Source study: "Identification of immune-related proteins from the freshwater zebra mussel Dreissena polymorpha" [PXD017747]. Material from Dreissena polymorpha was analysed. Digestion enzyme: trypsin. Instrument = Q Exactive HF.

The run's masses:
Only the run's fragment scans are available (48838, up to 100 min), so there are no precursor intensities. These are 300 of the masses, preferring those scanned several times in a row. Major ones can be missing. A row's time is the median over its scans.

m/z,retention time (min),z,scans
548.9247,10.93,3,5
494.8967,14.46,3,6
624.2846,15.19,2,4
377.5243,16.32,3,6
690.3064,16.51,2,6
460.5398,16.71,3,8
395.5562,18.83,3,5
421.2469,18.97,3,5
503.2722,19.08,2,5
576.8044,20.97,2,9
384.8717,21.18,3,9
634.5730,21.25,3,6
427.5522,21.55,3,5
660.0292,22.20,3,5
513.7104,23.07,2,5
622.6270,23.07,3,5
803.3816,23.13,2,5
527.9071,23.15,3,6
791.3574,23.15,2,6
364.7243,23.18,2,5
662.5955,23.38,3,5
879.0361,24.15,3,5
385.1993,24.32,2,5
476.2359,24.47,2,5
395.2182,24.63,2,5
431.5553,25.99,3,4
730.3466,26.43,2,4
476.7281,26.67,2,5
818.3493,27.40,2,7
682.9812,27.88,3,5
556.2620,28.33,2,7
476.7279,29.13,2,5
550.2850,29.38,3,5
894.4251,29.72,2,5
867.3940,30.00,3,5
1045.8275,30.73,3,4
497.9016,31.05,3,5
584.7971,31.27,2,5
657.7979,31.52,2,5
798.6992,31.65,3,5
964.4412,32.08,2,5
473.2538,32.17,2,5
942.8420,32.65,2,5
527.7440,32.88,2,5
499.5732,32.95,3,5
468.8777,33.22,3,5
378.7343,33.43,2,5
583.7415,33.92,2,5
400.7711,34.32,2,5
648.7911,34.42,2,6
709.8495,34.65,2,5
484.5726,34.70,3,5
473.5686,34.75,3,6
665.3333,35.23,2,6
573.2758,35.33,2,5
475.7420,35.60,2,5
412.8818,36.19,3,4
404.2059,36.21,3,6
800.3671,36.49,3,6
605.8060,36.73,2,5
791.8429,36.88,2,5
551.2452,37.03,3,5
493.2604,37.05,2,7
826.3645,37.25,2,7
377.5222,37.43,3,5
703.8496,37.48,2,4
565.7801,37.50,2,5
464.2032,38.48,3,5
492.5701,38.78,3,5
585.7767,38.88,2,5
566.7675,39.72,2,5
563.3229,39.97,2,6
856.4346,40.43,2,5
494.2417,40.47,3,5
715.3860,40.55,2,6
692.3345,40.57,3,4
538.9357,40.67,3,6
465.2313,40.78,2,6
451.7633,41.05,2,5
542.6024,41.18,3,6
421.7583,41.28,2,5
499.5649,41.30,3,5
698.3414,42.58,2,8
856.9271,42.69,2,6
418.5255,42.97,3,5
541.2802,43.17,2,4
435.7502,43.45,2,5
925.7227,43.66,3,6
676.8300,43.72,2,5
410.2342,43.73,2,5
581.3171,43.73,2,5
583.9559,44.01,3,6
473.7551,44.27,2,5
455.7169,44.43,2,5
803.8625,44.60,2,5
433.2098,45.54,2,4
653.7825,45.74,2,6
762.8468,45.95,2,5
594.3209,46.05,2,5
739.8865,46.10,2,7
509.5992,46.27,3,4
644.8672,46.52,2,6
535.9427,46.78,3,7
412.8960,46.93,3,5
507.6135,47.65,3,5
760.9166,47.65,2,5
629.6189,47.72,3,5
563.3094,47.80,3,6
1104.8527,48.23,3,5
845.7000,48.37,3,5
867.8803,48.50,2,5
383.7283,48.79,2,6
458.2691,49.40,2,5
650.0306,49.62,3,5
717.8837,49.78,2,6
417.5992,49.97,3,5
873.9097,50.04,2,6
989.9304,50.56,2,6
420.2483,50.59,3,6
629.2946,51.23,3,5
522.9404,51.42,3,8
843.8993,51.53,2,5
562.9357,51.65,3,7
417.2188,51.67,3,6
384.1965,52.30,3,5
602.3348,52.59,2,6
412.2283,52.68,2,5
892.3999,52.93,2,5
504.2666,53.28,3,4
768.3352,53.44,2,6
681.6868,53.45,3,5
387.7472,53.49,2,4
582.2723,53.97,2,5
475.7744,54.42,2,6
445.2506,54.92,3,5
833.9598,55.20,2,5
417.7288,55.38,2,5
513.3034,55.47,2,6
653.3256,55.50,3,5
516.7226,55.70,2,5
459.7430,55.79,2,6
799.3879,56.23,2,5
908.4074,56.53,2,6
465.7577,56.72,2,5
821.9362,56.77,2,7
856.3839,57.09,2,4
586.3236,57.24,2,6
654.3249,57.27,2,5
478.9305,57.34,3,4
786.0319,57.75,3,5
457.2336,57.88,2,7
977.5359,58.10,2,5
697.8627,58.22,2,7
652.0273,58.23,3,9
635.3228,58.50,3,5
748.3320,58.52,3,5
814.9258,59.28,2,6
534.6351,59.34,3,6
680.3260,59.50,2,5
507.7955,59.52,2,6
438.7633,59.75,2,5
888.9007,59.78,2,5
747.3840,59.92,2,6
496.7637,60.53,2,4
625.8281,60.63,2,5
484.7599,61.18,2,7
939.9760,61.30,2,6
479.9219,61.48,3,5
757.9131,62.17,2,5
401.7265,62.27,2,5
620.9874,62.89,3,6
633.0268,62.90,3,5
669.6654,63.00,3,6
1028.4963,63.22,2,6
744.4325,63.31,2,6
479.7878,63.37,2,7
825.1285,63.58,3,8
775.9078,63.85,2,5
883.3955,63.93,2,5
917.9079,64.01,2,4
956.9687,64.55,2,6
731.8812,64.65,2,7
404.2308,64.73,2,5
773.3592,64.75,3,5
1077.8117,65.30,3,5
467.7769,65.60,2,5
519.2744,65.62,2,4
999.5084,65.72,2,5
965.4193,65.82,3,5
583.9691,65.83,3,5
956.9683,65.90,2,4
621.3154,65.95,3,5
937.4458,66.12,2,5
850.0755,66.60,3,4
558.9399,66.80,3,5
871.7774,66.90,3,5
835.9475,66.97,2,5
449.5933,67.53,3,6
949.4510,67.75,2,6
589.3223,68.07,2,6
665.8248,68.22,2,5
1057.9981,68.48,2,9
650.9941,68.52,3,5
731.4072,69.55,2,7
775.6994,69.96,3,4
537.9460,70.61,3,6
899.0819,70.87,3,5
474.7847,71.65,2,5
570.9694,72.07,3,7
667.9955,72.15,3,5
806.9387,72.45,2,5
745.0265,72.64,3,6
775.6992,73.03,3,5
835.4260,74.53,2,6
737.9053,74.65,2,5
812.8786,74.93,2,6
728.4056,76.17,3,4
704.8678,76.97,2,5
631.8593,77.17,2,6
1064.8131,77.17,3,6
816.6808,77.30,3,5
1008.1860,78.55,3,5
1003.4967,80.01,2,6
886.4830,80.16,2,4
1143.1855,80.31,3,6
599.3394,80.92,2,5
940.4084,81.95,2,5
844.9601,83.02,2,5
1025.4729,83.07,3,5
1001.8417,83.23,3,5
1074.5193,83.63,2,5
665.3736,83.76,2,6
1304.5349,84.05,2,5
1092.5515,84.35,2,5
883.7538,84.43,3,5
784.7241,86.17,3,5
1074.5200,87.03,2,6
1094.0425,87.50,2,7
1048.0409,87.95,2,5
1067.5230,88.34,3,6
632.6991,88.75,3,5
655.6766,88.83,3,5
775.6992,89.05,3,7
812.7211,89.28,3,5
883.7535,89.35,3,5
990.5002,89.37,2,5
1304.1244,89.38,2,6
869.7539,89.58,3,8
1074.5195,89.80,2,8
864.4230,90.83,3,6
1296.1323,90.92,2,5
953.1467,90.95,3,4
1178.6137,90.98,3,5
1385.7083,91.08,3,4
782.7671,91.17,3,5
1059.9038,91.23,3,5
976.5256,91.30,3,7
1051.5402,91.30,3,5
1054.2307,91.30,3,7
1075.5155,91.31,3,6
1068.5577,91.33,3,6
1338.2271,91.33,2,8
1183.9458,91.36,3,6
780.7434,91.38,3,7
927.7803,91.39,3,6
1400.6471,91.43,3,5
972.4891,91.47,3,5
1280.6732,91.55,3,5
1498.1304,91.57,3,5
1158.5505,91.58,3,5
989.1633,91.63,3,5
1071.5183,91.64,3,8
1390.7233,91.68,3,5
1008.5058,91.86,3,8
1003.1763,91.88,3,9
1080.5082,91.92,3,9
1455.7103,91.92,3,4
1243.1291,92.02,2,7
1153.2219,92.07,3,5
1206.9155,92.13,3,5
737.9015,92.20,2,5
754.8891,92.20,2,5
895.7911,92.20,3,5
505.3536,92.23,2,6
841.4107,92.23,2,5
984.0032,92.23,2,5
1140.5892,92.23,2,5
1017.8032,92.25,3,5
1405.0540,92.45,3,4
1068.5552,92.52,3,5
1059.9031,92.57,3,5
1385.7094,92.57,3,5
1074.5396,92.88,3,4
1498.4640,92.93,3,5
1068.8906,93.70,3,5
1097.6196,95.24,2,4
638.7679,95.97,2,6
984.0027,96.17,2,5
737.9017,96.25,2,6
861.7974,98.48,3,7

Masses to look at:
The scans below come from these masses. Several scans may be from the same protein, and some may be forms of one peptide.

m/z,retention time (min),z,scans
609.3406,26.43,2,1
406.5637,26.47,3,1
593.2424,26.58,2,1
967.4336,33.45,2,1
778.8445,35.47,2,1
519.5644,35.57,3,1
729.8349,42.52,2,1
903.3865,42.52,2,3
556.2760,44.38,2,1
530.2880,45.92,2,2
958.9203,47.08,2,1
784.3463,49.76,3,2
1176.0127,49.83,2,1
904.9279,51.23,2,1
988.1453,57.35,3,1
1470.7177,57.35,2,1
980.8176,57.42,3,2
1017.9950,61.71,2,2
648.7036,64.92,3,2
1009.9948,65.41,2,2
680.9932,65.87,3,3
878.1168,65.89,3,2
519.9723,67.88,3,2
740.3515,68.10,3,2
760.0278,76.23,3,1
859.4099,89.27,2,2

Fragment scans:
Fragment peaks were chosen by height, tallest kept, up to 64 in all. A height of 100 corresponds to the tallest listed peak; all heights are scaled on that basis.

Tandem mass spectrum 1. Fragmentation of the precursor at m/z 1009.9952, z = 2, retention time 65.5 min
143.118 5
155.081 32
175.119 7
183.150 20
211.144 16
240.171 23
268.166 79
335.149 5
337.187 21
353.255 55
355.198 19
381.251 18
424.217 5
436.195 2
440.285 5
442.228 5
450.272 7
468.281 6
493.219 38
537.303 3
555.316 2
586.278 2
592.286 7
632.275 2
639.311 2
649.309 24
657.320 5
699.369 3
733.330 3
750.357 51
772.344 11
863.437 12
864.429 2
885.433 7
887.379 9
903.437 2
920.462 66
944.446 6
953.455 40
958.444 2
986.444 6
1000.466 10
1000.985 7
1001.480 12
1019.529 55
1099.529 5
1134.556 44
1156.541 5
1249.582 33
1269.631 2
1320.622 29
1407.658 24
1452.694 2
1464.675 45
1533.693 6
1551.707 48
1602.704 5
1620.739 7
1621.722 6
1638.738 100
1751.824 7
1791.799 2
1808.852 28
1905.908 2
Candidate: LPGISSGSADDVGITGVGTC(cam)R [0.99]
Protein: Uncharacterized protein (DPMN_031328, A0A9D4M2D1)
Annotated peaks:
m/z 175.119: y1
m/z 335.149: y2
m/z 436.195: y3
m/z 493.219: y4
m/z 592.286: y5
m/z 649.309: y6
m/z 750.357: y7
m/z 863.437: y8
m/z 920.462: y9
m/z 1019.529: y10
m/z 1134.556: y11
m/z 1249.582: y12
m/z 1320.622: y13
m/z 1407.658: y14
m/z 1464.675: y15
m/z 1551.707: y16
m/z 1638.738: y17
m/z 1751.824: y18
m/z 1808.852: y19
m/z 1905.908: y20
m/z 953.455: y20^2+
m/z 211.144: b2
m/z 268.166: b3
m/z 381.251: b4
m/z 468.281: b5
m/z 555.316: b6
m/z 699.369: b8
m/z 885.433: b10
m/z 1000.466: b11
m/z 1099.529: b12
m/z 1156.541: b13
m/z 1269.631: b14
m/z 632.275: y6-NH3
m/z 733.330: y7-NH3
m/z 903.437: y9-NH3
m/z 1533.693: y16-H2O
m/z 1620.739: y17-H2O
m/z 1621.722: y17-NH3
m/z 944.446: y20-H2O^2+
m/z 450.272: b5-H2O
m/z 537.303: b6-H2O
m/z 183.150: a2
m/z 240.171: a3
m/z 353.255: a4
m/z 440.285: a5
m/z 1000.985: parent-H2O^2+
m/z 1001.480: parent-NH3^2+
m/z 155.081: internal-PG
m/z 355.198: internal-PGIS
m/z 442.228: internal-PGISS

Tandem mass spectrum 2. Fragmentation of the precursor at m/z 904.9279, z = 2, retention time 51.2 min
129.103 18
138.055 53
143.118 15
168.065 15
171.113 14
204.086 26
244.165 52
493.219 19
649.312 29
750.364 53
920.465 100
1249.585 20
Compared with scan 1, the neutral mass is about 210.13 Da lighter. Recurring here: scan 1's y4, y6, y7, y9 and y12. Moved by the same mass: scan 1's b4 to 171.113 (b2 here).
Candidate: GISSGSADDVGITGVGTC(cam)R [0.90]
Protein: Uncharacterized protein (DPMN_031328, A0A9D4M2D1)
Annotated peaks:
m/z 493.219: y4
m/z 649.312: y6
m/z 750.364: y7
m/z 920.465: y9
m/z 1249.585: y12
m/z 171.113: b2
m/z 143.118: a2

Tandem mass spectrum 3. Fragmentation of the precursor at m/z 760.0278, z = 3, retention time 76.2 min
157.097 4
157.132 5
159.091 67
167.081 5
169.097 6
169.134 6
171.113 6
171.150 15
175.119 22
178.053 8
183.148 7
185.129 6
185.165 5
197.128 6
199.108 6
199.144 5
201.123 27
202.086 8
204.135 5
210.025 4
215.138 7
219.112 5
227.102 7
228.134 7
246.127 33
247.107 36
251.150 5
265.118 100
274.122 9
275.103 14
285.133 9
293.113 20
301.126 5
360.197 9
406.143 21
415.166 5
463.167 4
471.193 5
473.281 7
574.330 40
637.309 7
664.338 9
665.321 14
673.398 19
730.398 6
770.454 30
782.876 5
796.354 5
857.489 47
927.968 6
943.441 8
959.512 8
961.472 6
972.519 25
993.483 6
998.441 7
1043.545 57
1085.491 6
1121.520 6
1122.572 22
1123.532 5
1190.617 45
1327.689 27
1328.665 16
Candidate: EYMGGWNLHFADSPVTINAR [0.99]
Protein: Piwi (DPMN_150059, A0A9D4J1P3)
Annotated peaks:
m/z 175.119: y1
m/z 360.197: y3
m/z 473.281: y4
m/z 574.330: y5
m/z 673.398: y6
m/z 770.454: y7
m/z 857.489: y8
m/z 972.519: y9
m/z 1043.545: y10
m/z 1190.617: y11
m/z 1327.689: y12
m/z 664.338: y12^2+
m/z 927.968: y17^2+
m/z 993.483: y18^2+
m/z 293.113: b2
m/z 275.103: b2-H2O
m/z 406.143: b3-H2O
m/z 463.167: b4-H2O
m/z 265.118: a2
m/z 169.134: internal-PV-CO
m/z 197.128: internal-PV
m/z 201.123: internal-VT
m/z 215.138: internal-TI
m/z 219.112: internal-FA
m/z 228.134: internal-NL
m/z 251.150: internal-LH
m/z 285.133: internal-HF
m/z 159.091: immonium W

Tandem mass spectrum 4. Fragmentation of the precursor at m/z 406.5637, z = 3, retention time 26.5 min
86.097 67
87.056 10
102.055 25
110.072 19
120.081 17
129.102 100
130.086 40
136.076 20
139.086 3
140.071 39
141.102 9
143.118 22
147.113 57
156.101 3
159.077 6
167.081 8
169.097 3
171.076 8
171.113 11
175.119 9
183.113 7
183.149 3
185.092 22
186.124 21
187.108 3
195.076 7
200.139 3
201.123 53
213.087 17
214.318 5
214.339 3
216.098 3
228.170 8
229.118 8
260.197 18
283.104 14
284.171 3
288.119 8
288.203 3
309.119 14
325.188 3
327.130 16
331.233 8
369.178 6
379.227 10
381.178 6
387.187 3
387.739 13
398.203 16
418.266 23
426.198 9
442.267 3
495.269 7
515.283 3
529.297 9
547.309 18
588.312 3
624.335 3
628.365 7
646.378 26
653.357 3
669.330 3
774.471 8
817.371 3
Candidate: ETNVKVESAIK [0.70]; or ETNVKVESALK [0.25]
Mass alone cannot separate the I and L versions.
Protein: Uncharacterized protein (DPMN_138175, A0A9D4JFD3)
Annotated peaks (best match):
m/z 147.113: y1
m/z 260.197: y2
m/z 331.233: y3
m/z 418.266: y4
m/z 547.309: y5
m/z 646.378: y6
m/z 774.471: y7
m/z 387.739: y7^2+
m/z 129.102: y1-H2O
m/z 130.086: y1-NH3
m/z 201.123: y4-NH3^2+
m/z 529.297: y5-H2O
m/z 628.365: y6-H2O
m/z 379.227: y7-NH3^2+
m/z 213.087: b2-H2O
m/z 327.130: b3-H2O
m/z 426.198: b4-H2O
m/z 653.357: b6-H2O
m/z 102.055: a1
m/z 159.077: internal-SA
m/z 216.098: internal-TN
m/z 228.170: internal-VK
m/z 229.118: internal-VE
m/z 288.119: internal-ESA
m/z 387.187: internal-VESA
m/z 86.097: immonium L/I
m/z 87.056: immonium N

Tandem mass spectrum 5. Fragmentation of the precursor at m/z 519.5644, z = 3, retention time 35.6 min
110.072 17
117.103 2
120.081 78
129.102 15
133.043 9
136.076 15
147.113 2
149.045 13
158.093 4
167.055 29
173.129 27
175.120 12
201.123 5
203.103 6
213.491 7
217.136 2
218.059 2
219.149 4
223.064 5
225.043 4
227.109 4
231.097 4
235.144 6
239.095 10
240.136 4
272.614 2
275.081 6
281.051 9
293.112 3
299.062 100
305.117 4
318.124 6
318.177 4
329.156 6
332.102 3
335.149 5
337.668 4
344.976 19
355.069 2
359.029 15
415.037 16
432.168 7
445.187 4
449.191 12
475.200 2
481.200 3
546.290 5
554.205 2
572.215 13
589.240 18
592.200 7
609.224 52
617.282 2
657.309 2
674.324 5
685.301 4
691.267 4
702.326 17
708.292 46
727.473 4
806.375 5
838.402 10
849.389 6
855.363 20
Candidate: KEGC(cam)NLFVC(cam)NC(cam)R [0.99]
Protein: Uncharacterized protein (DPMN_031328, A0A9D4M2D1)
Annotated peaks:
m/z 175.120: y1
m/z 335.149: y2
m/z 449.191: y3
m/z 609.224: y4
m/z 305.117: y4^2+
m/z 708.292: y5
m/z 855.363: y6
m/z 475.200: b4
m/z 589.240: b5
m/z 702.326: b6
m/z 849.389: b7
m/z 158.093: y1-NH3
m/z 318.124: y2-NH3
m/z 432.168: y3-NH3
m/z 592.200: y4-NH3
m/z 691.267: y5-NH3
m/z 240.136: b2-H2O
m/z 572.215: b5-NH3
m/z 685.301: b6-NH3
m/z 218.059: internal-GC(cam)
m/z 275.081: internal-C(cam)N
m/z 332.102: internal-GC(cam)N
m/z 445.187: internal-GC(cam)NL
m/z 120.081: immonium F
m/z 133.043: immonium C(cam)

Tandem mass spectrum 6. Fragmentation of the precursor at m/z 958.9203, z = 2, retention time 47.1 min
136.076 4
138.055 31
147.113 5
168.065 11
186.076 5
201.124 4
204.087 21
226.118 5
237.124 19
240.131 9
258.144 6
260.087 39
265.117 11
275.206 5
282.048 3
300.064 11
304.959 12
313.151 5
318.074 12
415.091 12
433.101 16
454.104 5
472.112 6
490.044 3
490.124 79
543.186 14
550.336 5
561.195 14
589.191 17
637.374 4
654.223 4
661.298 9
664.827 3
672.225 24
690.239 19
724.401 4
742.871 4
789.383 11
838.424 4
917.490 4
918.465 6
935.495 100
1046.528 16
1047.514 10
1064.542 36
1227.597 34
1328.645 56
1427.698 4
Candidate: C(pyrocam)SSDGVTYEPNSSFQKK [0.70]
Protein: Uncharacterized protein (DPMN_031328, A0A9D4M2D1), if the peptide is right
Annotated peaks:
m/z 147.113: y1
m/z 275.206: y2
m/z 550.336: y4
m/z 637.374: y5
m/z 724.401: y6
m/z 935.495: y8
m/z 1064.542: y9
m/z 1227.597: y10
m/z 1328.645: y11
m/z 664.827: y11^2+
m/z 1427.698: y12
m/z 742.871: y13^2+
m/z 318.074: b3
m/z 433.101: b4
m/z 490.124: b5
m/z 589.191: b6
m/z 690.239: b7
m/z 917.490: y8-H2O
m/z 918.465: y8-NH3
m/z 1046.528: y9-H2O
m/z 1047.514: y9-NH3
m/z 300.064: b3-H2O
m/z 415.091: b4-H2O
m/z 472.112: b5-H2O
m/z 672.225: b7-H2O
m/z 561.195: a6
m/z 201.124: internal-VT
m/z 237.124: internal-TY-CO
m/z 258.144: internal-GVT
m/z 260.087: internal-SDG
m/z 265.117: internal-TY
m/z 136.076: immonium Y

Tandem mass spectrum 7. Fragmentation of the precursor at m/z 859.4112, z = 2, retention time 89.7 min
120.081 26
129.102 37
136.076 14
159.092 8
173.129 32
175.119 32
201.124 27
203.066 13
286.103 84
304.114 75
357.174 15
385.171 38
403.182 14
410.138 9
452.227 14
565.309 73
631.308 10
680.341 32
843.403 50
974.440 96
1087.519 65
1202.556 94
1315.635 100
Candidate: SDTVLDIMYDLYNR [0.99]
Protein: Piwi (DPMN_150059, A0A9D4J1P3)
Annotated peaks:
m/z 175.119: y1
m/z 452.227: y3
m/z 565.309: y4
m/z 680.341: y5
m/z 843.403: y6
m/z 974.440: y7
m/z 1087.519: y8
m/z 1202.556: y9
m/z 1315.635: y10
m/z 203.066: b2
m/z 304.114: b3
m/z 403.182: b4
m/z 286.103: b3-H2O
m/z 385.171: b4-H2O
m/z 173.129: internal-TV-CO
m/z 201.124: internal-TV
m/z 410.138: internal-MYD
m/z 136.076: immonium Y

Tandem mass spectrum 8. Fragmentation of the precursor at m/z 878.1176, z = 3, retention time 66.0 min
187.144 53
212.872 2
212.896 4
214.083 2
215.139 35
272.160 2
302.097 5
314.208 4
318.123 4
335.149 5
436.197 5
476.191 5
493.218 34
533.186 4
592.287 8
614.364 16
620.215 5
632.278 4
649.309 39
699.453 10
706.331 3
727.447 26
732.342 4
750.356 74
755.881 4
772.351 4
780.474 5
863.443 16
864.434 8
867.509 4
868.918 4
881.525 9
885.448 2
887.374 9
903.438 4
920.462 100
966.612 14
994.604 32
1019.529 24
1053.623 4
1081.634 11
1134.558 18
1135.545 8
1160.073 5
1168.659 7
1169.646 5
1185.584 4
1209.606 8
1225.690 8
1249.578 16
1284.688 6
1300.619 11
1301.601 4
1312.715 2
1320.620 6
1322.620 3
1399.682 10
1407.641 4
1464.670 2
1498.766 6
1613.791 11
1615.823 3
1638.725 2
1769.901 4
Relative to scan 1, this peptide measures about 613.36 Da heavier. Recurring here: scan 1's y9, y10, y11, y12, y13, y14, y15 and y17. Moved by the same mass: that scan's b3 to 881.525 (b9 here), b4 to 994.604 (b10 here), b5 to 1081.634 (b11 here), b6 to 1168.659 (b12 here), b8 to 1312.715 (b14 here).
Candidate: TLVGSRLPGISSGSADDVGITGVGTC(cam)R [0.99]
Protein: Uncharacterized protein (DPMN_031328, A0A9D4M2D1)
Annotated peaks:
m/z 335.149: y2
m/z 436.197: y3
m/z 493.218: y4
m/z 592.287: y5
m/z 649.309: y6
m/z 750.356: y7
m/z 863.443: y8
m/z 920.462: y9
m/z 1019.529: y10
m/z 1134.558: y11
m/z 1249.578: y12
m/z 1320.620: y13
m/z 1407.641: y14
m/z 1464.670: y15
m/z 1638.725: y17
m/z 1160.073: y24^2+
m/z 1209.606: y25^2+
m/z 215.139: b2
m/z 314.208: b3
m/z 614.364: b6
m/z 727.447: b7
m/z 881.525: b9
m/z 994.604: b10
m/z 1081.634: b11
m/z 1168.659: b12
m/z 1225.690: b13
m/z 1312.715: b14
m/z 1769.901: b19
m/z 885.448: b19^2+
m/z 318.123: y2-NH3
m/z 476.191: y4-NH3
m/z 632.278: y6-NH3
m/z 732.342: y7-H2O
m/z 903.438: y9-NH3
m/z 187.144: a2
m/z 699.453: a7
m/z 966.612: a10
m/z 272.160: internal-GIT
m/z 302.097: internal-ADD

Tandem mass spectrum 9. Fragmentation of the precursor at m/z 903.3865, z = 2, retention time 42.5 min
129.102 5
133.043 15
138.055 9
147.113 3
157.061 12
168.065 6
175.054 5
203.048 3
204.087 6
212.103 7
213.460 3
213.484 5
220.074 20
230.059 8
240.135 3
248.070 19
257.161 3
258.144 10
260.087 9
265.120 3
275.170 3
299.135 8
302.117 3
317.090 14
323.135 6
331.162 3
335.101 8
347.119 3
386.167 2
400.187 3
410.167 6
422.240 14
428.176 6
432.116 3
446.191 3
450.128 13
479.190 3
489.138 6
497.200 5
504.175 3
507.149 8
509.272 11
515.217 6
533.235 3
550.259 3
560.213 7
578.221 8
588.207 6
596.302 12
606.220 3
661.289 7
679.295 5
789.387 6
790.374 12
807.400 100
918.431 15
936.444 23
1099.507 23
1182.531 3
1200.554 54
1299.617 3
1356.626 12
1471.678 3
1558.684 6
Candidate: C(cam)SSDGVTYEPNSSFQK [0.99]
Protein: Uncharacterized protein (DPMN_031328, A0A9D4M2D1)
Annotated peaks:
m/z 147.113: y1
m/z 275.170: y2
m/z 422.240: y3
m/z 509.272: y4
m/z 596.302: y5
m/z 807.400: y7
m/z 936.444: y8
m/z 1099.507: y9
m/z 550.259: y9^2+
m/z 1200.554: y10
m/z 1299.617: y11
m/z 1356.626: y12
m/z 1471.678: y13
m/z 1558.684: y14
m/z 248.070: b2
m/z 335.101: b3
m/z 450.128: b4
m/z 507.149: b5
m/z 606.220: b6
m/z 129.102: y1-H2O
m/z 257.161: y2-H2O
m/z 258.144: y2-NH3
m/z 789.387: y7-H2O
m/z 790.374: y7-NH3
m/z 918.431: y8-H2O
m/z 1182.531: y10-H2O
m/z 230.059: b2-H2O
m/z 317.090: b3-H2O
m/z 432.116: b4-H2O
m/z 489.138: b5-H2O
m/z 588.207: b6-H2O
m/z 133.043: a1
m/z 220.074: a2
m/z 578.221: a6
m/z 212.103: internal-PN
m/z 260.087: internal-SDG
m/z 265.120: internal-TY
m/z 299.135: internal-PNS
m/z 347.119: internal-SSDG
m/z 386.167: internal-PNSS
m/z 428.176: internal-EPNS
m/z 533.235: internal-PNSSF
m/z 661.289: internal-PNSSFQ

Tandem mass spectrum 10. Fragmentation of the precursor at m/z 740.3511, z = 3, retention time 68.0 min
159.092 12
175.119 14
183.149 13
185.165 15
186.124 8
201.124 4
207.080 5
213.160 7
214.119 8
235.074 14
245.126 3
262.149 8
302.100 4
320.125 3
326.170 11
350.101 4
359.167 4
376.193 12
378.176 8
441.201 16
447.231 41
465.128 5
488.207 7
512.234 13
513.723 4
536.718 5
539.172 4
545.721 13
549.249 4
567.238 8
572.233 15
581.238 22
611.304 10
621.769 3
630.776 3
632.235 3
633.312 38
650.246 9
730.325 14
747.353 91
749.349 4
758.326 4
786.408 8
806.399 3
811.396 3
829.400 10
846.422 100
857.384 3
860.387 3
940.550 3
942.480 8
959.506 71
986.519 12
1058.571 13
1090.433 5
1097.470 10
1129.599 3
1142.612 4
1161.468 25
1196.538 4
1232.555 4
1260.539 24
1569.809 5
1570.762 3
Candidate: no confident match

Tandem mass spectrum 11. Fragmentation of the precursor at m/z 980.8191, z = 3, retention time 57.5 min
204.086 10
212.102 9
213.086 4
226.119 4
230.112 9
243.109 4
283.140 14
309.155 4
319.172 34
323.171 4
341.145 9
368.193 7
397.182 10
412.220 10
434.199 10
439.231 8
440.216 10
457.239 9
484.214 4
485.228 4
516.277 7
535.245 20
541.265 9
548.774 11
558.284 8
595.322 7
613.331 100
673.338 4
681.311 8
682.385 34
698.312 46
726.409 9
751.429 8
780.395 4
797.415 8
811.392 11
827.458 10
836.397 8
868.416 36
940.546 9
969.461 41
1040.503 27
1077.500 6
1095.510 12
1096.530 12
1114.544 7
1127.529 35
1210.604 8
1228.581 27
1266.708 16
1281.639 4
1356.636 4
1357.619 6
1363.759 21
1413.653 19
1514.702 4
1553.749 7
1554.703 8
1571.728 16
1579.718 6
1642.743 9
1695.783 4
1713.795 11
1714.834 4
Candidate: QTAGVTGTVGGQGIAAGTGQTSATGIYTDSGR [0.99]
Protein: Uncharacterized protein (DPMN_031328, A0A9D4M2D1)
Annotated peaks:
m/z 319.172: y3
m/z 434.199: y4
m/z 535.245: y5
m/z 698.312: y6
m/z 811.392: y7
m/z 868.416: y8
m/z 969.461: y9
m/z 485.228: y9^2+
m/z 1040.503: y10
m/z 1127.529: y11
m/z 1228.581: y12
m/z 1356.636: y13
m/z 1413.653: y14
m/z 1514.702: y15
m/z 1571.728: y16
m/z 1642.743: y17
m/z 1713.795: y18
m/z 230.112: b2
m/z 457.239: b5
m/z 558.284: b6
m/z 1114.544: b13
m/z 1554.703: y16-NH3
m/z 1695.783: y18-H2O
m/z 212.102: b2-H2O
m/z 213.086: b2-NH3
m/z 283.140: b3-H2O
m/z 341.145: b4-NH3
m/z 439.231: b5-H2O
m/z 440.216: b5-NH3
m/z 541.265: b6-NH3
m/z 797.415: b9-H2O
m/z 1096.530: b13-H2O
m/z 1210.604: b14-NH3
m/z 1281.639: b15-NH3
m/z 243.109: internal-GGQ
Likely co-fragmented peptide: GVDKLC(cam)YGTTPGQNSPPQTLTLPPNSAK, 3+, precursor 981.16. Ions: y5 516.277, y6 613.331, y7 726.409, y8 827.458, b7 836.397, y9 940.546, b10 1095.510, y12 1266.708, y13 1363.759

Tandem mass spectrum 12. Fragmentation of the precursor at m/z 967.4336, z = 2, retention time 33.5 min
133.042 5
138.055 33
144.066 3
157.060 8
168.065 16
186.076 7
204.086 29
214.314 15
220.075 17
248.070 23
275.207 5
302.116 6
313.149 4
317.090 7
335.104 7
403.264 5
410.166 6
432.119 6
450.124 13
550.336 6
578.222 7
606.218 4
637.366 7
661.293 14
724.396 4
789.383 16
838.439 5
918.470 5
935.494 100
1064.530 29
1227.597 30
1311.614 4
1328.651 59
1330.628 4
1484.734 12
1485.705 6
Compared with scan 9, the neutral mass is about 128.09 Da heavier. Shared peaks include scan 9's b2, b3, b4 and b6. Shifted by that mass: scan 9's y1 to 275.207 (y2 here), y2 to 403.264 (y3 here), y3 to 550.336 (y4 here), y4 to 637.366 (y5 here), y5 to 724.396 (y6 here).
Candidate: C(cam)SSDGVTYEPNSSFQKK [0.99]
Protein: Uncharacterized protein (DPMN_031328, A0A9D4M2D1)
Annotated peaks:
m/z 275.207: y2
m/z 403.264: y3
m/z 550.336: y4
m/z 637.366: y5
m/z 724.396: y6
m/z 838.439: y7
m/z 935.494: y8
m/z 1064.530: y9
m/z 1227.597: y10
m/z 1328.651: y11
m/z 1484.734: y13
m/z 248.070: b2
m/z 335.104: b3
m/z 450.124: b4
m/z 606.218: b6
m/z 918.470: y8-NH3
m/z 1311.614: y11-NH3
m/z 317.090: b3-H2O
m/z 432.119: b4-H2O
m/z 133.042: a1
m/z 220.075: a2
m/z 578.222: a6
m/z 661.293: internal-PNSSFQ

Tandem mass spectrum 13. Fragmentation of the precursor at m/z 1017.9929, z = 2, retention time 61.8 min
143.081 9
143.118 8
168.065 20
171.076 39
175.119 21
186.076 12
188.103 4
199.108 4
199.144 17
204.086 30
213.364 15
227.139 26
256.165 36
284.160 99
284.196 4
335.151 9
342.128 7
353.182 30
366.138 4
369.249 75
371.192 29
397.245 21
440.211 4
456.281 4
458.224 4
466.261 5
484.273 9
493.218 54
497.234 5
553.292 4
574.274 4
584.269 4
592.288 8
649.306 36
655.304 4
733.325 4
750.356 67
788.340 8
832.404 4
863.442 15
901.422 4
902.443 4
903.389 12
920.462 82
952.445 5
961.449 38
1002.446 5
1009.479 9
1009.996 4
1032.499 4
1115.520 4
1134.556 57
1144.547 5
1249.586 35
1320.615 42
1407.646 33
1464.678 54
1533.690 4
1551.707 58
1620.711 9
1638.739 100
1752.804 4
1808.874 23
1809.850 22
Compared with scan 1, the neutral mass is about 16.00 Da heavier. The peaks in common include that scan's y9, y11, y12, y13, y14, y15, y16 and y17. Moved by the same mass: scan 1's b2 to 227.139, b3 to 284.160, b4 to 397.245, b5 to 484.273, b10 to 901.422.
Candidate: LP(ox)GISSGSADDVGITGVGTC(cam)R [0.90]
Protein: Uncharacterized protein (DPMN_031328, A0A9D4M2D1)
Annotated peaks:
m/z 175.119: y1
m/z 335.151: y2
m/z 493.218: y4
m/z 592.288: y5
m/z 649.306: y6
m/z 750.356: y7
m/z 863.442: y8
m/z 920.462: y9
m/z 1134.556: y11
m/z 1249.586: y12
m/z 1320.615: y13
m/z 1407.646: y14
m/z 1464.678: y15
m/z 1551.707: y16
m/z 1638.739: y17
m/z 961.449: y20^2+
m/z 227.139: b2
m/z 284.160: b3
m/z 397.245: b4
m/z 484.273: b5
m/z 901.422: b10
m/z 1115.520: b12
m/z 574.274: y5-H2O
m/z 733.325: y7-NH3
m/z 902.443: y9-H2O
m/z 1533.690: y16-H2O
m/z 952.445: y20-H2O^2+
m/z 466.261: b5-H2O
m/z 553.292: b6-H2O
m/z 199.144: a2
m/z 256.165: a3
m/z 369.249: a4
m/z 456.281: a5
m/z 1009.479: parent-NH3^2+
m/z 143.081: internal-P(ox)G-CO
m/z 171.076: internal-P(ox)G
m/z 371.192: internal-P(ox)GIS
m/z 458.224: internal-P(ox)GISS

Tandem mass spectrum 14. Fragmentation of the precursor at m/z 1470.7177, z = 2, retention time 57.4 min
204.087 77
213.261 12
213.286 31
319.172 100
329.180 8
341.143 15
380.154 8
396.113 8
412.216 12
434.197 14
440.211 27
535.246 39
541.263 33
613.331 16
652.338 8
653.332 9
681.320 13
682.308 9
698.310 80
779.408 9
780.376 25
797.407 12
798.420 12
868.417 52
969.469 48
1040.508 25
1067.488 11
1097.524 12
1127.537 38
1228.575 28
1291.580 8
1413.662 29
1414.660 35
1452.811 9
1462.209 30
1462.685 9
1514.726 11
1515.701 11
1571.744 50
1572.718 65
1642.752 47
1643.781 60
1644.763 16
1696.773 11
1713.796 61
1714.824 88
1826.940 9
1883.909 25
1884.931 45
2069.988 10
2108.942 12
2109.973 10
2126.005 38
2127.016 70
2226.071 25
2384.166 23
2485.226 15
The same neutral mass as scan 11, at another charge and at about the same time. Shared peaks include that scan's y10, y11, y12, y14, y15, y16, y17 and y18.
Candidate: QTAGVTGTVGGQGIAAGTGQTSATGIYTDSGR [0.99]
Protein: Uncharacterized protein (DPMN_031328, A0A9D4M2D1)
Annotated peaks:
m/z 319.172: y3
m/z 434.197: y4
m/z 535.246: y5
m/z 698.310: y6
m/z 868.417: y8
m/z 969.469: y9
m/z 1040.508: y10
m/z 1127.537: y11
m/z 1228.575: y12
m/z 1413.662: y14
m/z 1514.726: y15
m/z 1571.744: y16
m/z 1642.752: y17
m/z 1713.796: y18
m/z 1883.909: y20
m/z 2126.005: y23
m/z 1696.773: y18-NH3
m/z 2108.942: y23-NH3
m/z 341.143: b4-NH3
m/z 440.211: b5-NH3
m/z 541.263: b6-NH3
m/z 797.407: b9-H2O
m/z 1097.524: b13-NH3
m/z 2226.071: b26-NH3
m/z 1462.209: parent-NH3^2+
m/z 329.180: internal-TAGV
m/z 1414.660: y14 M+1
m/z 2127.016: y23 M+1

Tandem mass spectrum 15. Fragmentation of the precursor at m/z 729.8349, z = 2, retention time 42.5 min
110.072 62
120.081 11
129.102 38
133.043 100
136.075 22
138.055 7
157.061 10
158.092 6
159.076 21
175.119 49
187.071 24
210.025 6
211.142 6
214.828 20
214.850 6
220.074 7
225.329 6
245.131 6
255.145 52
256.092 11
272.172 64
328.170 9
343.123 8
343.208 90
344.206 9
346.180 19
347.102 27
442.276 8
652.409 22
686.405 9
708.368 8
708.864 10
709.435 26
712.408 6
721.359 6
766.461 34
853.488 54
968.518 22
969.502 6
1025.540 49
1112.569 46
Candidate: DAC(cam)SGDSGGPLVAPR [0.99]
Protein: Peptidase S1 domain-containing protein (DPMN_035481, A0A9D4RKM4)
Annotated peaks:
m/z 175.119: y1
m/z 272.172: y2
m/z 343.208: y3
m/z 442.276: y4
m/z 652.409: y6
m/z 709.435: y7
m/z 766.461: y8
m/z 853.488: y9
m/z 968.518: y10
m/z 1025.540: y11
m/z 1112.569: y12
m/z 187.071: b2
m/z 347.102: b3
m/z 158.092: y1-NH3
m/z 255.145: y2-NH3
m/z 159.076: a2
m/z 211.142: internal-PL
m/z 133.043: immonium C(cam)

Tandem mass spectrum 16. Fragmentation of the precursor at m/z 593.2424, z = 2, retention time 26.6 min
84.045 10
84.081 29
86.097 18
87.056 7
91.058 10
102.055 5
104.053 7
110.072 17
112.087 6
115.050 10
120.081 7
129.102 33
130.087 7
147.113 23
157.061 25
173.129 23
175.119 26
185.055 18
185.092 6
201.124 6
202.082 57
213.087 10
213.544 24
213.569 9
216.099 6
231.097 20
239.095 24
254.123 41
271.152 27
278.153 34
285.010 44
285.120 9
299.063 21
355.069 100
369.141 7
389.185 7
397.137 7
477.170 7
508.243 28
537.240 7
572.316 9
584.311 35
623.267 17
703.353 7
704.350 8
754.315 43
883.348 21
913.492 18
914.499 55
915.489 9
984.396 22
Candidate: SNTEMDTEMK [0.99]
Protein: Uncharacterized protein (DPMN_138175, A0A9D4JFD3)
Annotated peaks:
m/z 147.113: y1
m/z 278.153: y2
m/z 508.243: y4
m/z 623.267: y5
m/z 754.315: y6
m/z 883.348: y7
m/z 984.396: y8
m/z 202.082: b2
m/z 129.102: y1-H2O
m/z 130.087: y1-NH3
m/z 389.185: y3-H2O
m/z 369.141: y6-NH3^2+
m/z 185.055: b2-NH3
m/z 285.120: b3-H2O
m/z 84.045: immonium E-H2O
m/z 84.081: immonium K-NH3
m/z 87.056: immonium N
m/z 102.055: immonium E
m/z 104.053: immonium M

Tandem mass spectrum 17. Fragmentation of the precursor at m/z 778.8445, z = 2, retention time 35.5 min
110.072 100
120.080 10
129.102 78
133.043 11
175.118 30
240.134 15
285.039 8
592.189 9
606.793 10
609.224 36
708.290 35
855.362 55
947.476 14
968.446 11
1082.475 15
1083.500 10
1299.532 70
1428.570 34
Same neutral mass as scan 5, at another charge and at about the same time. Recurring here: scan 5's y1, y4, y5 and y6.
Candidate: KEGC(cam)NLFVC(cam)NC(cam)R [0.99]
Protein: Uncharacterized protein (DPMN_031328, A0A9D4M2D1)
Annotated peaks:
m/z 175.118: y1
m/z 609.224: y4
m/z 708.290: y5
m/z 855.362: y6
m/z 968.446: y7
m/z 1082.475: y8
m/z 1299.532: y10
m/z 1428.570: y11
m/z 592.189: y4-NH3
m/z 240.134: b2-H2O
m/z 120.080: immonium F
m/z 133.043: immonium C(cam)

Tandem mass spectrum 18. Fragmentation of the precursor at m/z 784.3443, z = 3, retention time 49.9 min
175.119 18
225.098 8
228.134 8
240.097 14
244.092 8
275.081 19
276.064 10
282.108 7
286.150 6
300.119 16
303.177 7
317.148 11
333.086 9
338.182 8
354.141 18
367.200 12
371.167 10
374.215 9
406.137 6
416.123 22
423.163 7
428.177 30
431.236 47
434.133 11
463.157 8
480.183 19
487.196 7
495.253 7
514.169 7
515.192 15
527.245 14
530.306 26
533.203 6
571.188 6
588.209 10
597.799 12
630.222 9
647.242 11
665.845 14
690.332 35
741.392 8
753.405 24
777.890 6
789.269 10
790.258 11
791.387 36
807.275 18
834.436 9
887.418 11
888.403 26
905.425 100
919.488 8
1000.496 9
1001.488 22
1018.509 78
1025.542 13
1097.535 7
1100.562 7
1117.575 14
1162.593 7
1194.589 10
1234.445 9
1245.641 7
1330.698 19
Candidate: C(cam)DGTVNC(cam)PSDQVINTC(cam)VGAQR [0.99]
Protein: Uncharacterized protein (DPMN_031328, A0A9D4M2D1)
Annotated peaks:
m/z 175.119: y1
m/z 303.177: y2
m/z 374.215: y3
m/z 431.236: y4
m/z 530.306: y5
m/z 690.332: y6
m/z 791.387: y7
m/z 905.425: y8
m/z 1018.509: y9
m/z 1117.575: y10
m/z 1245.641: y11
m/z 276.064: b2
m/z 333.086: b3
m/z 434.133: b4
m/z 533.203: b5
m/z 647.242: b6
m/z 807.275: b7
m/z 1234.445: b11
m/z 286.150: y2-NH3
m/z 887.418: y8-H2O
m/z 888.403: y8-NH3
m/z 1000.496: y9-H2O
m/z 1001.488: y9-NH3
m/z 1100.562: y10-NH3
m/z 416.123: b4-H2O
m/z 515.192: b5-H2O
m/z 630.222: b6-NH3
m/z 789.269: b7-H2O
m/z 790.258: b7-NH3
m/z 406.137: a4
m/z 228.134: internal-QV
m/z 244.092: internal-DQ
m/z 275.081: internal-NC(cam)
m/z 282.108: internal-PSD-H2O
m/z 300.119: internal-PSD
m/z 428.177: internal-PSDQ
m/z 527.245: internal-PSDQV

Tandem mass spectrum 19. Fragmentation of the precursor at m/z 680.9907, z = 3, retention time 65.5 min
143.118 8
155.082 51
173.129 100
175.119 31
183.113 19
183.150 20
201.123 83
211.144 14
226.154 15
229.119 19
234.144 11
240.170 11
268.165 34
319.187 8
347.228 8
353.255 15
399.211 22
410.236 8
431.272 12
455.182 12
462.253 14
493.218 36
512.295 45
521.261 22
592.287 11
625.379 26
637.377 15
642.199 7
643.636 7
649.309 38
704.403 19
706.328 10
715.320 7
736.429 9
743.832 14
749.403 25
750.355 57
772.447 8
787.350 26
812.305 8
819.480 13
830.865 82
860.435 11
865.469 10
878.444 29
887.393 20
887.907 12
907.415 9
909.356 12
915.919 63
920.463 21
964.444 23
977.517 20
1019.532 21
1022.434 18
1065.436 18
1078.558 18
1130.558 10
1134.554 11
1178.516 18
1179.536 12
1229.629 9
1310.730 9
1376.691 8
Relative to scan 1, the neutral mass is about 21.97 Da heavier. Shared peaks include scan 1's y1, y4, y5, y6, y7, y9, y10 and y11. Moved by the same mass, divided by the ion's charge: scan 1's b10 to 907.415, b11 to 1022.434, b13 to 1178.516, y20^2+ to 964.444.
Candidate: LPGISSGSADDVGITGVGTC(cam)R with a sodium ion in place of a proton (+21.982 Da); the site is not settled [0.90]
Protein: Uncharacterized protein (DPMN_031328, A0A9D4M2D1)
Annotated peaks:
m/z 175.119: y1
m/z 493.218: y4
m/z 592.287: y5
m/z 649.309: y6
m/z 750.355: y7
m/z 920.463: y9
m/z 1019.532: y10
m/z 1134.554: y11
m/z 715.320: y14^2+
m/z 743.832: y15^2+
m/z 787.350: y16^2+
m/z 830.865: y17^2+
m/z 915.919: y19^2+
m/z 964.444: y20^2+
m/z 211.144: b2
m/z 268.165: b3
m/z 907.415: b10
m/z 1022.434: b11
m/z 1178.516: b13
m/z 183.150: a2
m/z 240.170: a3
m/z 155.082: internal-PG
m/z 173.129: internal-IS-CO
m/z 183.113: internal-IS-H2O
m/z 201.123: internal-IS

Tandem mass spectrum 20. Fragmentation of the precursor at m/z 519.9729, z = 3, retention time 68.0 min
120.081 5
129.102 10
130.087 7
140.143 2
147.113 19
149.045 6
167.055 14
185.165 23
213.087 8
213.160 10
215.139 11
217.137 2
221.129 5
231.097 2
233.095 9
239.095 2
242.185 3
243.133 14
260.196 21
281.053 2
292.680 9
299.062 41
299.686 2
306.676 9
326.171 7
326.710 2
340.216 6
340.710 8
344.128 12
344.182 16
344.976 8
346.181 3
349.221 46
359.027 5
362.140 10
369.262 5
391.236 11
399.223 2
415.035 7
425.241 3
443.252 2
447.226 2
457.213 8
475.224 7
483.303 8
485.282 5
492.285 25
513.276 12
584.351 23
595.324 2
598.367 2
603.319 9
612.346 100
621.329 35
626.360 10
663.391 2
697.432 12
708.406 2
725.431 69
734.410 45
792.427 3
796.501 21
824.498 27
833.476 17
Candidate: VLRNELVIETMLK [0.95]
Protein: Uncharacterized protein (DPMN_138175, A0A9D4JFD3)
Annotated peaks:
m/z 147.113: y1
m/z 260.196: y2
m/z 391.236: y3
m/z 492.285: y4
m/z 621.329: y5
m/z 734.410: y6
m/z 833.476: y7
m/z 595.324: y10^2+
m/z 213.160: b2
m/z 369.262: b3
m/z 483.303: b4
m/z 612.346: b5
m/z 306.676: b5^2+
m/z 725.431: b6
m/z 824.498: b7
m/z 129.102: y1-H2O
m/z 130.087: y1-NH3
m/z 242.185: y2-H2O
m/z 603.319: y5-H2O
m/z 708.406: b6-NH3
m/z 185.165: a2
m/z 584.351: a5
m/z 697.432: a6
m/z 796.501: a7
m/z 213.087: internal-ET-H2O
m/z 215.139: internal-EL-CO
m/z 231.097: internal-ET
m/z 233.095: internal-TM
m/z 243.133: internal-EL
m/z 326.171: internal-IET-H2O
m/z 344.128: internal-ETM-H2O
m/z 344.182: internal-IET
m/z 346.181: internal-TML
m/z 362.140: internal-ETM
m/z 443.252: internal-VIET
m/z 475.224: internal-IETM
m/z 513.276: internal-LRNE

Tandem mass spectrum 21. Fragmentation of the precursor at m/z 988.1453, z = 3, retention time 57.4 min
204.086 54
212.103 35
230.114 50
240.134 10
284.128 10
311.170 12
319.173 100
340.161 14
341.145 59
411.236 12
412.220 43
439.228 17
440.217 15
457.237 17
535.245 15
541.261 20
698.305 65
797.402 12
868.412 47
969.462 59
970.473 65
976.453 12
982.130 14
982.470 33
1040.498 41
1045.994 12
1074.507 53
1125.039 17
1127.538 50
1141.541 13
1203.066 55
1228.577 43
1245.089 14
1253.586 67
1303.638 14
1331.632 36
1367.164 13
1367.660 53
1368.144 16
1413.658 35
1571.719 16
Candidate: no peptide assigned

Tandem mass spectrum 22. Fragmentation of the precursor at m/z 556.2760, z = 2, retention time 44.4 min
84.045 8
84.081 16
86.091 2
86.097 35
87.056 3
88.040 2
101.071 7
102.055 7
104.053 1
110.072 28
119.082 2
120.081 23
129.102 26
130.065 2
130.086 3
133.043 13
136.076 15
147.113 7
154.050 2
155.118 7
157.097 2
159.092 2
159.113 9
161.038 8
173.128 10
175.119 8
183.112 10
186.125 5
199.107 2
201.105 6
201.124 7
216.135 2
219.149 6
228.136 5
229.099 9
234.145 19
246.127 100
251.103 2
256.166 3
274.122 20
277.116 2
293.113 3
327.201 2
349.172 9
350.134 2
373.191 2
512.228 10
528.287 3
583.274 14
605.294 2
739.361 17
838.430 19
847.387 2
Candidate: C(cam)IVGVAYDSK [0.99]
Protein: Uncharacterized protein (DPMN_111480, A0A9D4KEL7)
Annotated peaks:
m/z 147.113: y1
m/z 234.145: y2
m/z 349.172: y3
m/z 583.274: y5
m/z 739.361: y7
m/z 838.430: y8
m/z 274.122: b2
m/z 373.191: b3
m/z 129.102: y1-H2O
m/z 130.086: y1-NH3
m/z 216.135: y2-H2O
m/z 133.043: a1
m/z 246.127: a2
m/z 157.097: internal-VG
m/z 228.136: internal-GVA
m/z 256.166: internal-VGV
m/z 327.201: internal-VGVA
m/z 350.134: internal-AYD
m/z 84.081: immonium K-NH3
m/z 86.097: immonium L/I
m/z 88.040: immonium D
m/z 136.076: immonium Y

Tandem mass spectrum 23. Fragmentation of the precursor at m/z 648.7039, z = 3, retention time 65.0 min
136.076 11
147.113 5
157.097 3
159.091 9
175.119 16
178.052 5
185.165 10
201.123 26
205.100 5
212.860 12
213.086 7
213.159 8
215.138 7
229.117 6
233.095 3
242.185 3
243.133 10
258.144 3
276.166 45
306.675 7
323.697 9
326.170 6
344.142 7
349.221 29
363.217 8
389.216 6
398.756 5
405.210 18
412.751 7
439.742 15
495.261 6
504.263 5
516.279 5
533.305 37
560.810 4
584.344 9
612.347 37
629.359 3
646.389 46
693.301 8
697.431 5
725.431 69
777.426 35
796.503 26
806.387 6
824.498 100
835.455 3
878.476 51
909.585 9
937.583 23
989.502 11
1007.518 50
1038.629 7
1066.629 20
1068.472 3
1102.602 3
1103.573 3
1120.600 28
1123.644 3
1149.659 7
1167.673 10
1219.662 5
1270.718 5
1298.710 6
Relative to scan 20, this peptide measures about 386.19 Da heavier. Shared peaks include that scan's b2, b5, b5^2+, b6 and b7. Shifted by that mass: that scan's y1 to 533.305 (y4 here), y2 to 646.389 (y5 here), y3 to 777.426 (y6 here), y4 to 878.476 (y7 here), y5 to 1007.518 (y8 here).
Candidate: VLRNELVIETMLKETR [0.99]
Protein: Uncharacterized protein (DPMN_138175, A0A9D4JFD3)
Annotated peaks:
m/z 175.119: y1
m/z 276.166: y2
m/z 405.210: y3
m/z 533.305: y4
m/z 646.389: y5
m/z 323.697: y5^2+
m/z 777.426: y6
m/z 389.216: y6^2+
m/z 878.476: y7
m/z 439.742: y7^2+
m/z 1007.518: y8
m/z 504.263: y8^2+
m/z 1120.600: y9
m/z 560.810: y9^2+
m/z 1219.662: y10
m/z 213.159: b2
m/z 612.347: b5
m/z 306.675: b5^2+
m/z 725.431: b6
m/z 363.217: b6^2+
m/z 824.498: b7
m/z 412.751: b7^2+
m/z 937.583: b8
m/z 1066.629: b9
m/z 1167.673: b10
m/z 584.344: b10^2+
m/z 1298.710: b11
m/z 516.279: y4-NH3
m/z 629.359: y5-NH3
m/z 989.502: y8-H2O
m/z 495.261: y8-H2O^2+
m/z 1102.602: y9-H2O
m/z 1103.573: y9-NH3
m/z 1149.659: b10-H2O
m/z 185.165: a2
m/z 697.431: a6
m/z 796.503: a7
m/z 909.585: a8
m/z 1038.629: a9
m/z 1270.718: a11
m/z 205.100: internal-TM-CO
m/z 215.138: internal-EL-CO
m/z 233.095: internal-TM
m/z 242.185: internal-LK
m/z 243.133: internal-EL
m/z 258.144: internal-KE

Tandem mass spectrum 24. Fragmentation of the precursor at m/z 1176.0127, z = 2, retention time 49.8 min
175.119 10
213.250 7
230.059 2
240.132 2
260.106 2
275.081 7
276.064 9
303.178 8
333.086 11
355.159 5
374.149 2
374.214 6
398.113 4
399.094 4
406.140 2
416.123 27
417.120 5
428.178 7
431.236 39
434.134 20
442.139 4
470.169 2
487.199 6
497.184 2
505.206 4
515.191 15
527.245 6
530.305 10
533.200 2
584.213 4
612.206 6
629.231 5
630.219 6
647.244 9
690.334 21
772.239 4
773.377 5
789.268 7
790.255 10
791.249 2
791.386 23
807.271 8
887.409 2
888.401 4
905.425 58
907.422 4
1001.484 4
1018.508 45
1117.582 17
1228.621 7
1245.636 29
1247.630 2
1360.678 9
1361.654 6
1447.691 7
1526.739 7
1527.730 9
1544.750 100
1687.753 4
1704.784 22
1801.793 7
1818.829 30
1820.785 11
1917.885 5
Same neutral mass as scan 18, at another charge and at about the same time. Recurring here: scan 18's y4, y5, y6, y7, y8, y9, y10 and y11.
Candidate: C(cam)DGTVNC(cam)PSDQVINTC(cam)VGAQR [0.99]
Protein: Uncharacterized protein (DPMN_031328, A0A9D4M2D1)
Annotated peaks:
m/z 175.119: y1
m/z 303.178: y2
m/z 374.214: y3
m/z 431.236: y4
m/z 530.305: y5
m/z 690.334: y6
m/z 791.386: y7
m/z 905.425: y8
m/z 1018.508: y9
m/z 1117.582: y10
m/z 1245.636: y11
m/z 1360.678: y12
m/z 1447.691: y13
m/z 1544.750: y14
m/z 1704.784: y15
m/z 1818.829: y16
m/z 1917.885: y17
m/z 276.064: b2
m/z 333.086: b3
m/z 434.134: b4
m/z 533.200: b5
m/z 647.244: b6
m/z 807.271: b7
m/z 773.377: y7-H2O
m/z 887.409: y8-H2O
m/z 888.401: y8-NH3
m/z 1001.484: y9-NH3
m/z 1228.621: y11-NH3
m/z 1526.739: y14-H2O
m/z 1527.730: y14-NH3
m/z 1687.753: y15-NH3
m/z 1801.793: y16-NH3
m/z 416.123: b4-H2O
m/z 515.191: b5-H2O
m/z 629.231: b6-H2O
m/z 630.219: b6-NH3
m/z 789.268: b7-H2O
m/z 790.255: b7-NH3
m/z 406.140: a4
m/z 505.206: a5
m/z 260.106: internal-C(cam)V
m/z 275.081: internal-NC(cam)
m/z 374.149: internal-VNC(cam)
m/z 428.178: internal-PSDQ
m/z 527.245: internal-PSDQV

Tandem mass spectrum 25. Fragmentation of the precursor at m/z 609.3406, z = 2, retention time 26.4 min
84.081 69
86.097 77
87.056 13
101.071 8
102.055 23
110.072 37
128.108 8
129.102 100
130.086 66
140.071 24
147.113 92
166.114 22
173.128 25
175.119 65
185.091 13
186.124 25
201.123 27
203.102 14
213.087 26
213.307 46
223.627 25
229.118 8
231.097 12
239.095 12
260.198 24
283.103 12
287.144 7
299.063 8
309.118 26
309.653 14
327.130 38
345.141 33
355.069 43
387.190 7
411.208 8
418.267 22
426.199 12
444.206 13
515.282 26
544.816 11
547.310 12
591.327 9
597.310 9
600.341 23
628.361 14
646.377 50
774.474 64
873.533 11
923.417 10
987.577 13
Candidate: ETNVKVESAIK [0.70]; or ETNVKVESALK [0.25]
Mass alone cannot separate the I and L versions.
Protein: Uncharacterized protein (DPMN_138175, A0A9D4JFD3)
Annotated peaks (best match):
m/z 147.113: y1
m/z 260.198: y2
m/z 418.267: y4
m/z 547.310: y5
m/z 646.377: y6
m/z 774.474: y7
m/z 873.533: y8
m/z 987.577: y9
m/z 544.816: y10^2+
m/z 231.097: b2
m/z 345.141: b3
m/z 444.206: b4
m/z 129.102: y1-H2O
m/z 130.086: y1-NH3
m/z 628.361: y6-H2O
m/z 213.087: b2-H2O
m/z 327.130: b3-H2O
m/z 426.199: b4-H2O
m/z 102.055: a1
m/z 203.102: a2
m/z 600.341: parent-H2O^2+
m/z 201.123: internal-VE-CO
m/z 229.118: internal-VE
m/z 387.190: internal-VESA
m/z 84.081: immonium K-NH3
m/z 86.097: immonium L/I
m/z 87.056: immonium N

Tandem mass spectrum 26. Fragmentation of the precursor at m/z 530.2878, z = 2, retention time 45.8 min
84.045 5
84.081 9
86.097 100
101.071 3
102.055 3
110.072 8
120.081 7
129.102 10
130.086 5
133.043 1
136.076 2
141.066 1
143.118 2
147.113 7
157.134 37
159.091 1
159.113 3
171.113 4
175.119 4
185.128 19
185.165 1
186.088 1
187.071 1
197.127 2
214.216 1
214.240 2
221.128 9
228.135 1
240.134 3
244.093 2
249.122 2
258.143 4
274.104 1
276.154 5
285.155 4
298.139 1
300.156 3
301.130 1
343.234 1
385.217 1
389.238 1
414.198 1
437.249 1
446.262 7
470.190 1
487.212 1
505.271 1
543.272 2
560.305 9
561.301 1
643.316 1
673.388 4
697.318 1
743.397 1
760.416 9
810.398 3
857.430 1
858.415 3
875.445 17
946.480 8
Candidate: LADSLNGLEK [0.99]
Protein: Uncharacterized protein (DPMN_138175, A0A9D4JFD3)
Annotated peaks:
m/z 147.113: y1
m/z 276.154: y2
m/z 389.238: y3
m/z 446.262: y4
m/z 560.305: y5
m/z 673.388: y6
m/z 760.416: y7
m/z 875.445: y8
m/z 946.480: y9
m/z 185.128: b2
m/z 300.156: b3
m/z 129.102: y1-H2O
m/z 130.086: y1-NH3
m/z 258.143: y2-H2O
m/z 543.272: y5-NH3
m/z 743.397: y7-NH3
m/z 857.430: y8-H2O
m/z 858.415: y8-NH3
m/z 157.134: a2
m/z 143.118: internal-GL-CO
m/z 171.113: internal-GL
m/z 187.071: internal-AD
m/z 228.135: internal-LN
m/z 274.104: internal-ADS
m/z 285.155: internal-LNG
m/z 414.198: internal-NGLE
m/z 84.045: immonium E-H2O
m/z 84.081: immonium K-NH3
m/z 86.097: immonium L/I
m/z 102.055: immonium E

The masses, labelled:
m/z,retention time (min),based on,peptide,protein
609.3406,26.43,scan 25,ETNVKVESAIK (I or L uncertain),Uncharacterized protein (A0A9D4JFD3)
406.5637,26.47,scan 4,ETNVKVESAIK (I or L uncertain),Uncharacterized protein (A0A9D4JFD3)
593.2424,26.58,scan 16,SNTEMDTEMK,Uncharacterized protein (A0A9D4JFD3)
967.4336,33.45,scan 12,C(cam)SSDGVTYEPNSSFQKK,Uncharacterized protein (A0A9D4M2D1)
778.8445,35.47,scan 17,KEGC(cam)NLFVC(cam)NC(cam)R,Uncharacterized protein (A0A9D4M2D1)
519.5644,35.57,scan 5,KEGC(cam)NLFVC(cam)NC(cam)R,Uncharacterized protein (A0A9D4M2D1)
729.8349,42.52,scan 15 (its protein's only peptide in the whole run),DAC(cam)SGDSGGPLVAPR,Peptidase S1 domain-containing protein (A0A9D4RKM4) (rests on one peptide)
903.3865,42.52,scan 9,C(cam)SSDGVTYEPNSSFQK,Uncharacterized protein (A0A9D4M2D1)
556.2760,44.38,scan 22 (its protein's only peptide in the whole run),C(cam)IVGVAYDSK,Uncharacterized protein (A0A9D4KEL7) (rests on one peptide)
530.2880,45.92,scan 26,LADSLNGLEK,Uncharacterized protein (A0A9D4JFD3)
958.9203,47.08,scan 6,C(pyrocam)SSDGVTYEPNSSFQKK (uncertain),"Uncharacterized protein (A0A9D4M2D1), if the peptide is right"
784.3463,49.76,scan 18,C(cam)DGTVNC(cam)PSDQVINTC(cam)VGAQR,Uncharacterized protein (A0A9D4M2D1)
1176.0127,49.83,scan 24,C(cam)DGTVNC(cam)PSDQVINTC(cam)VGAQR,Uncharacterized protein (A0A9D4M2D1)
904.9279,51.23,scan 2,GISSGSADDVGITGVGTC(cam)R,Uncharacterized protein (A0A9D4M2D1)
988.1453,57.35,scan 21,unassigned,-
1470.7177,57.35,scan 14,QTAGVTGTVGGQGIAAGTGQTSATGIYTDSGR,Uncharacterized protein (A0A9D4M2D1)
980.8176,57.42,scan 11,QTAGVTGTVGGQGIAAGTGQTSATGIYTDSGR,Uncharacterized protein (A0A9D4M2D1)
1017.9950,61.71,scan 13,LP(ox)GISSGSADDVGITGVGTC(cam)R,Uncharacterized protein (A0A9D4M2D1)
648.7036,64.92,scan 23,VLRNELVIETMLKETR,Uncharacterized protein (A0A9D4JFD3)
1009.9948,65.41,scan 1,LPGISSGSADDVGITGVGTC(cam)R,Uncharacterized protein (A0A9D4M2D1)
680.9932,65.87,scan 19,LPGISSGSADDVGITGVGTC(cam)R + a sodium ion in place of a proton (+21.982 Da) (site open),Uncharacterized protein (A0A9D4M2D1)
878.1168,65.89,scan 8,TLVGSRLPGISSGSADDVGITGVGTC(cam)R,Uncharacterized protein (A0A9D4M2D1)
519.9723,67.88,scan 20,VLRNELVIETMLK,Uncharacterized protein (A0A9D4JFD3)
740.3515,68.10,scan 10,unassigned,-
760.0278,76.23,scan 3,EYMGGWNLHFADSPVTINAR,Piwi (A0A9D4J1P3)
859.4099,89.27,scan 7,SDTVLDIMYDLYNR,Piwi (A0A9D4J1P3)

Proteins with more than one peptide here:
- Scans 1, 2, 5, 8, 9, 11, 12, 13, 14, 17, 18, 19 and 24: 8 peptides of Uncharacterized protein (DPMN_031328, A0A9D4M2D1). These scans cover residues 38-118 and 125-151 of its 179 residues. Scan 6 may belong here too.
- Scans 3 and 7: 2 peptides of Piwi (DPMN_150059, A0A9D4J1P3). These scans cover residues 344-357 and 502-521 of its 929 residues.
- Scans 4, 16, 20, 23, 25 and 26: 5 peptides of Uncharacterized protein (DPMN_138175, A0A9D4JFD3). These scans cover residues 41-67 and 76-95 of its 163 residues.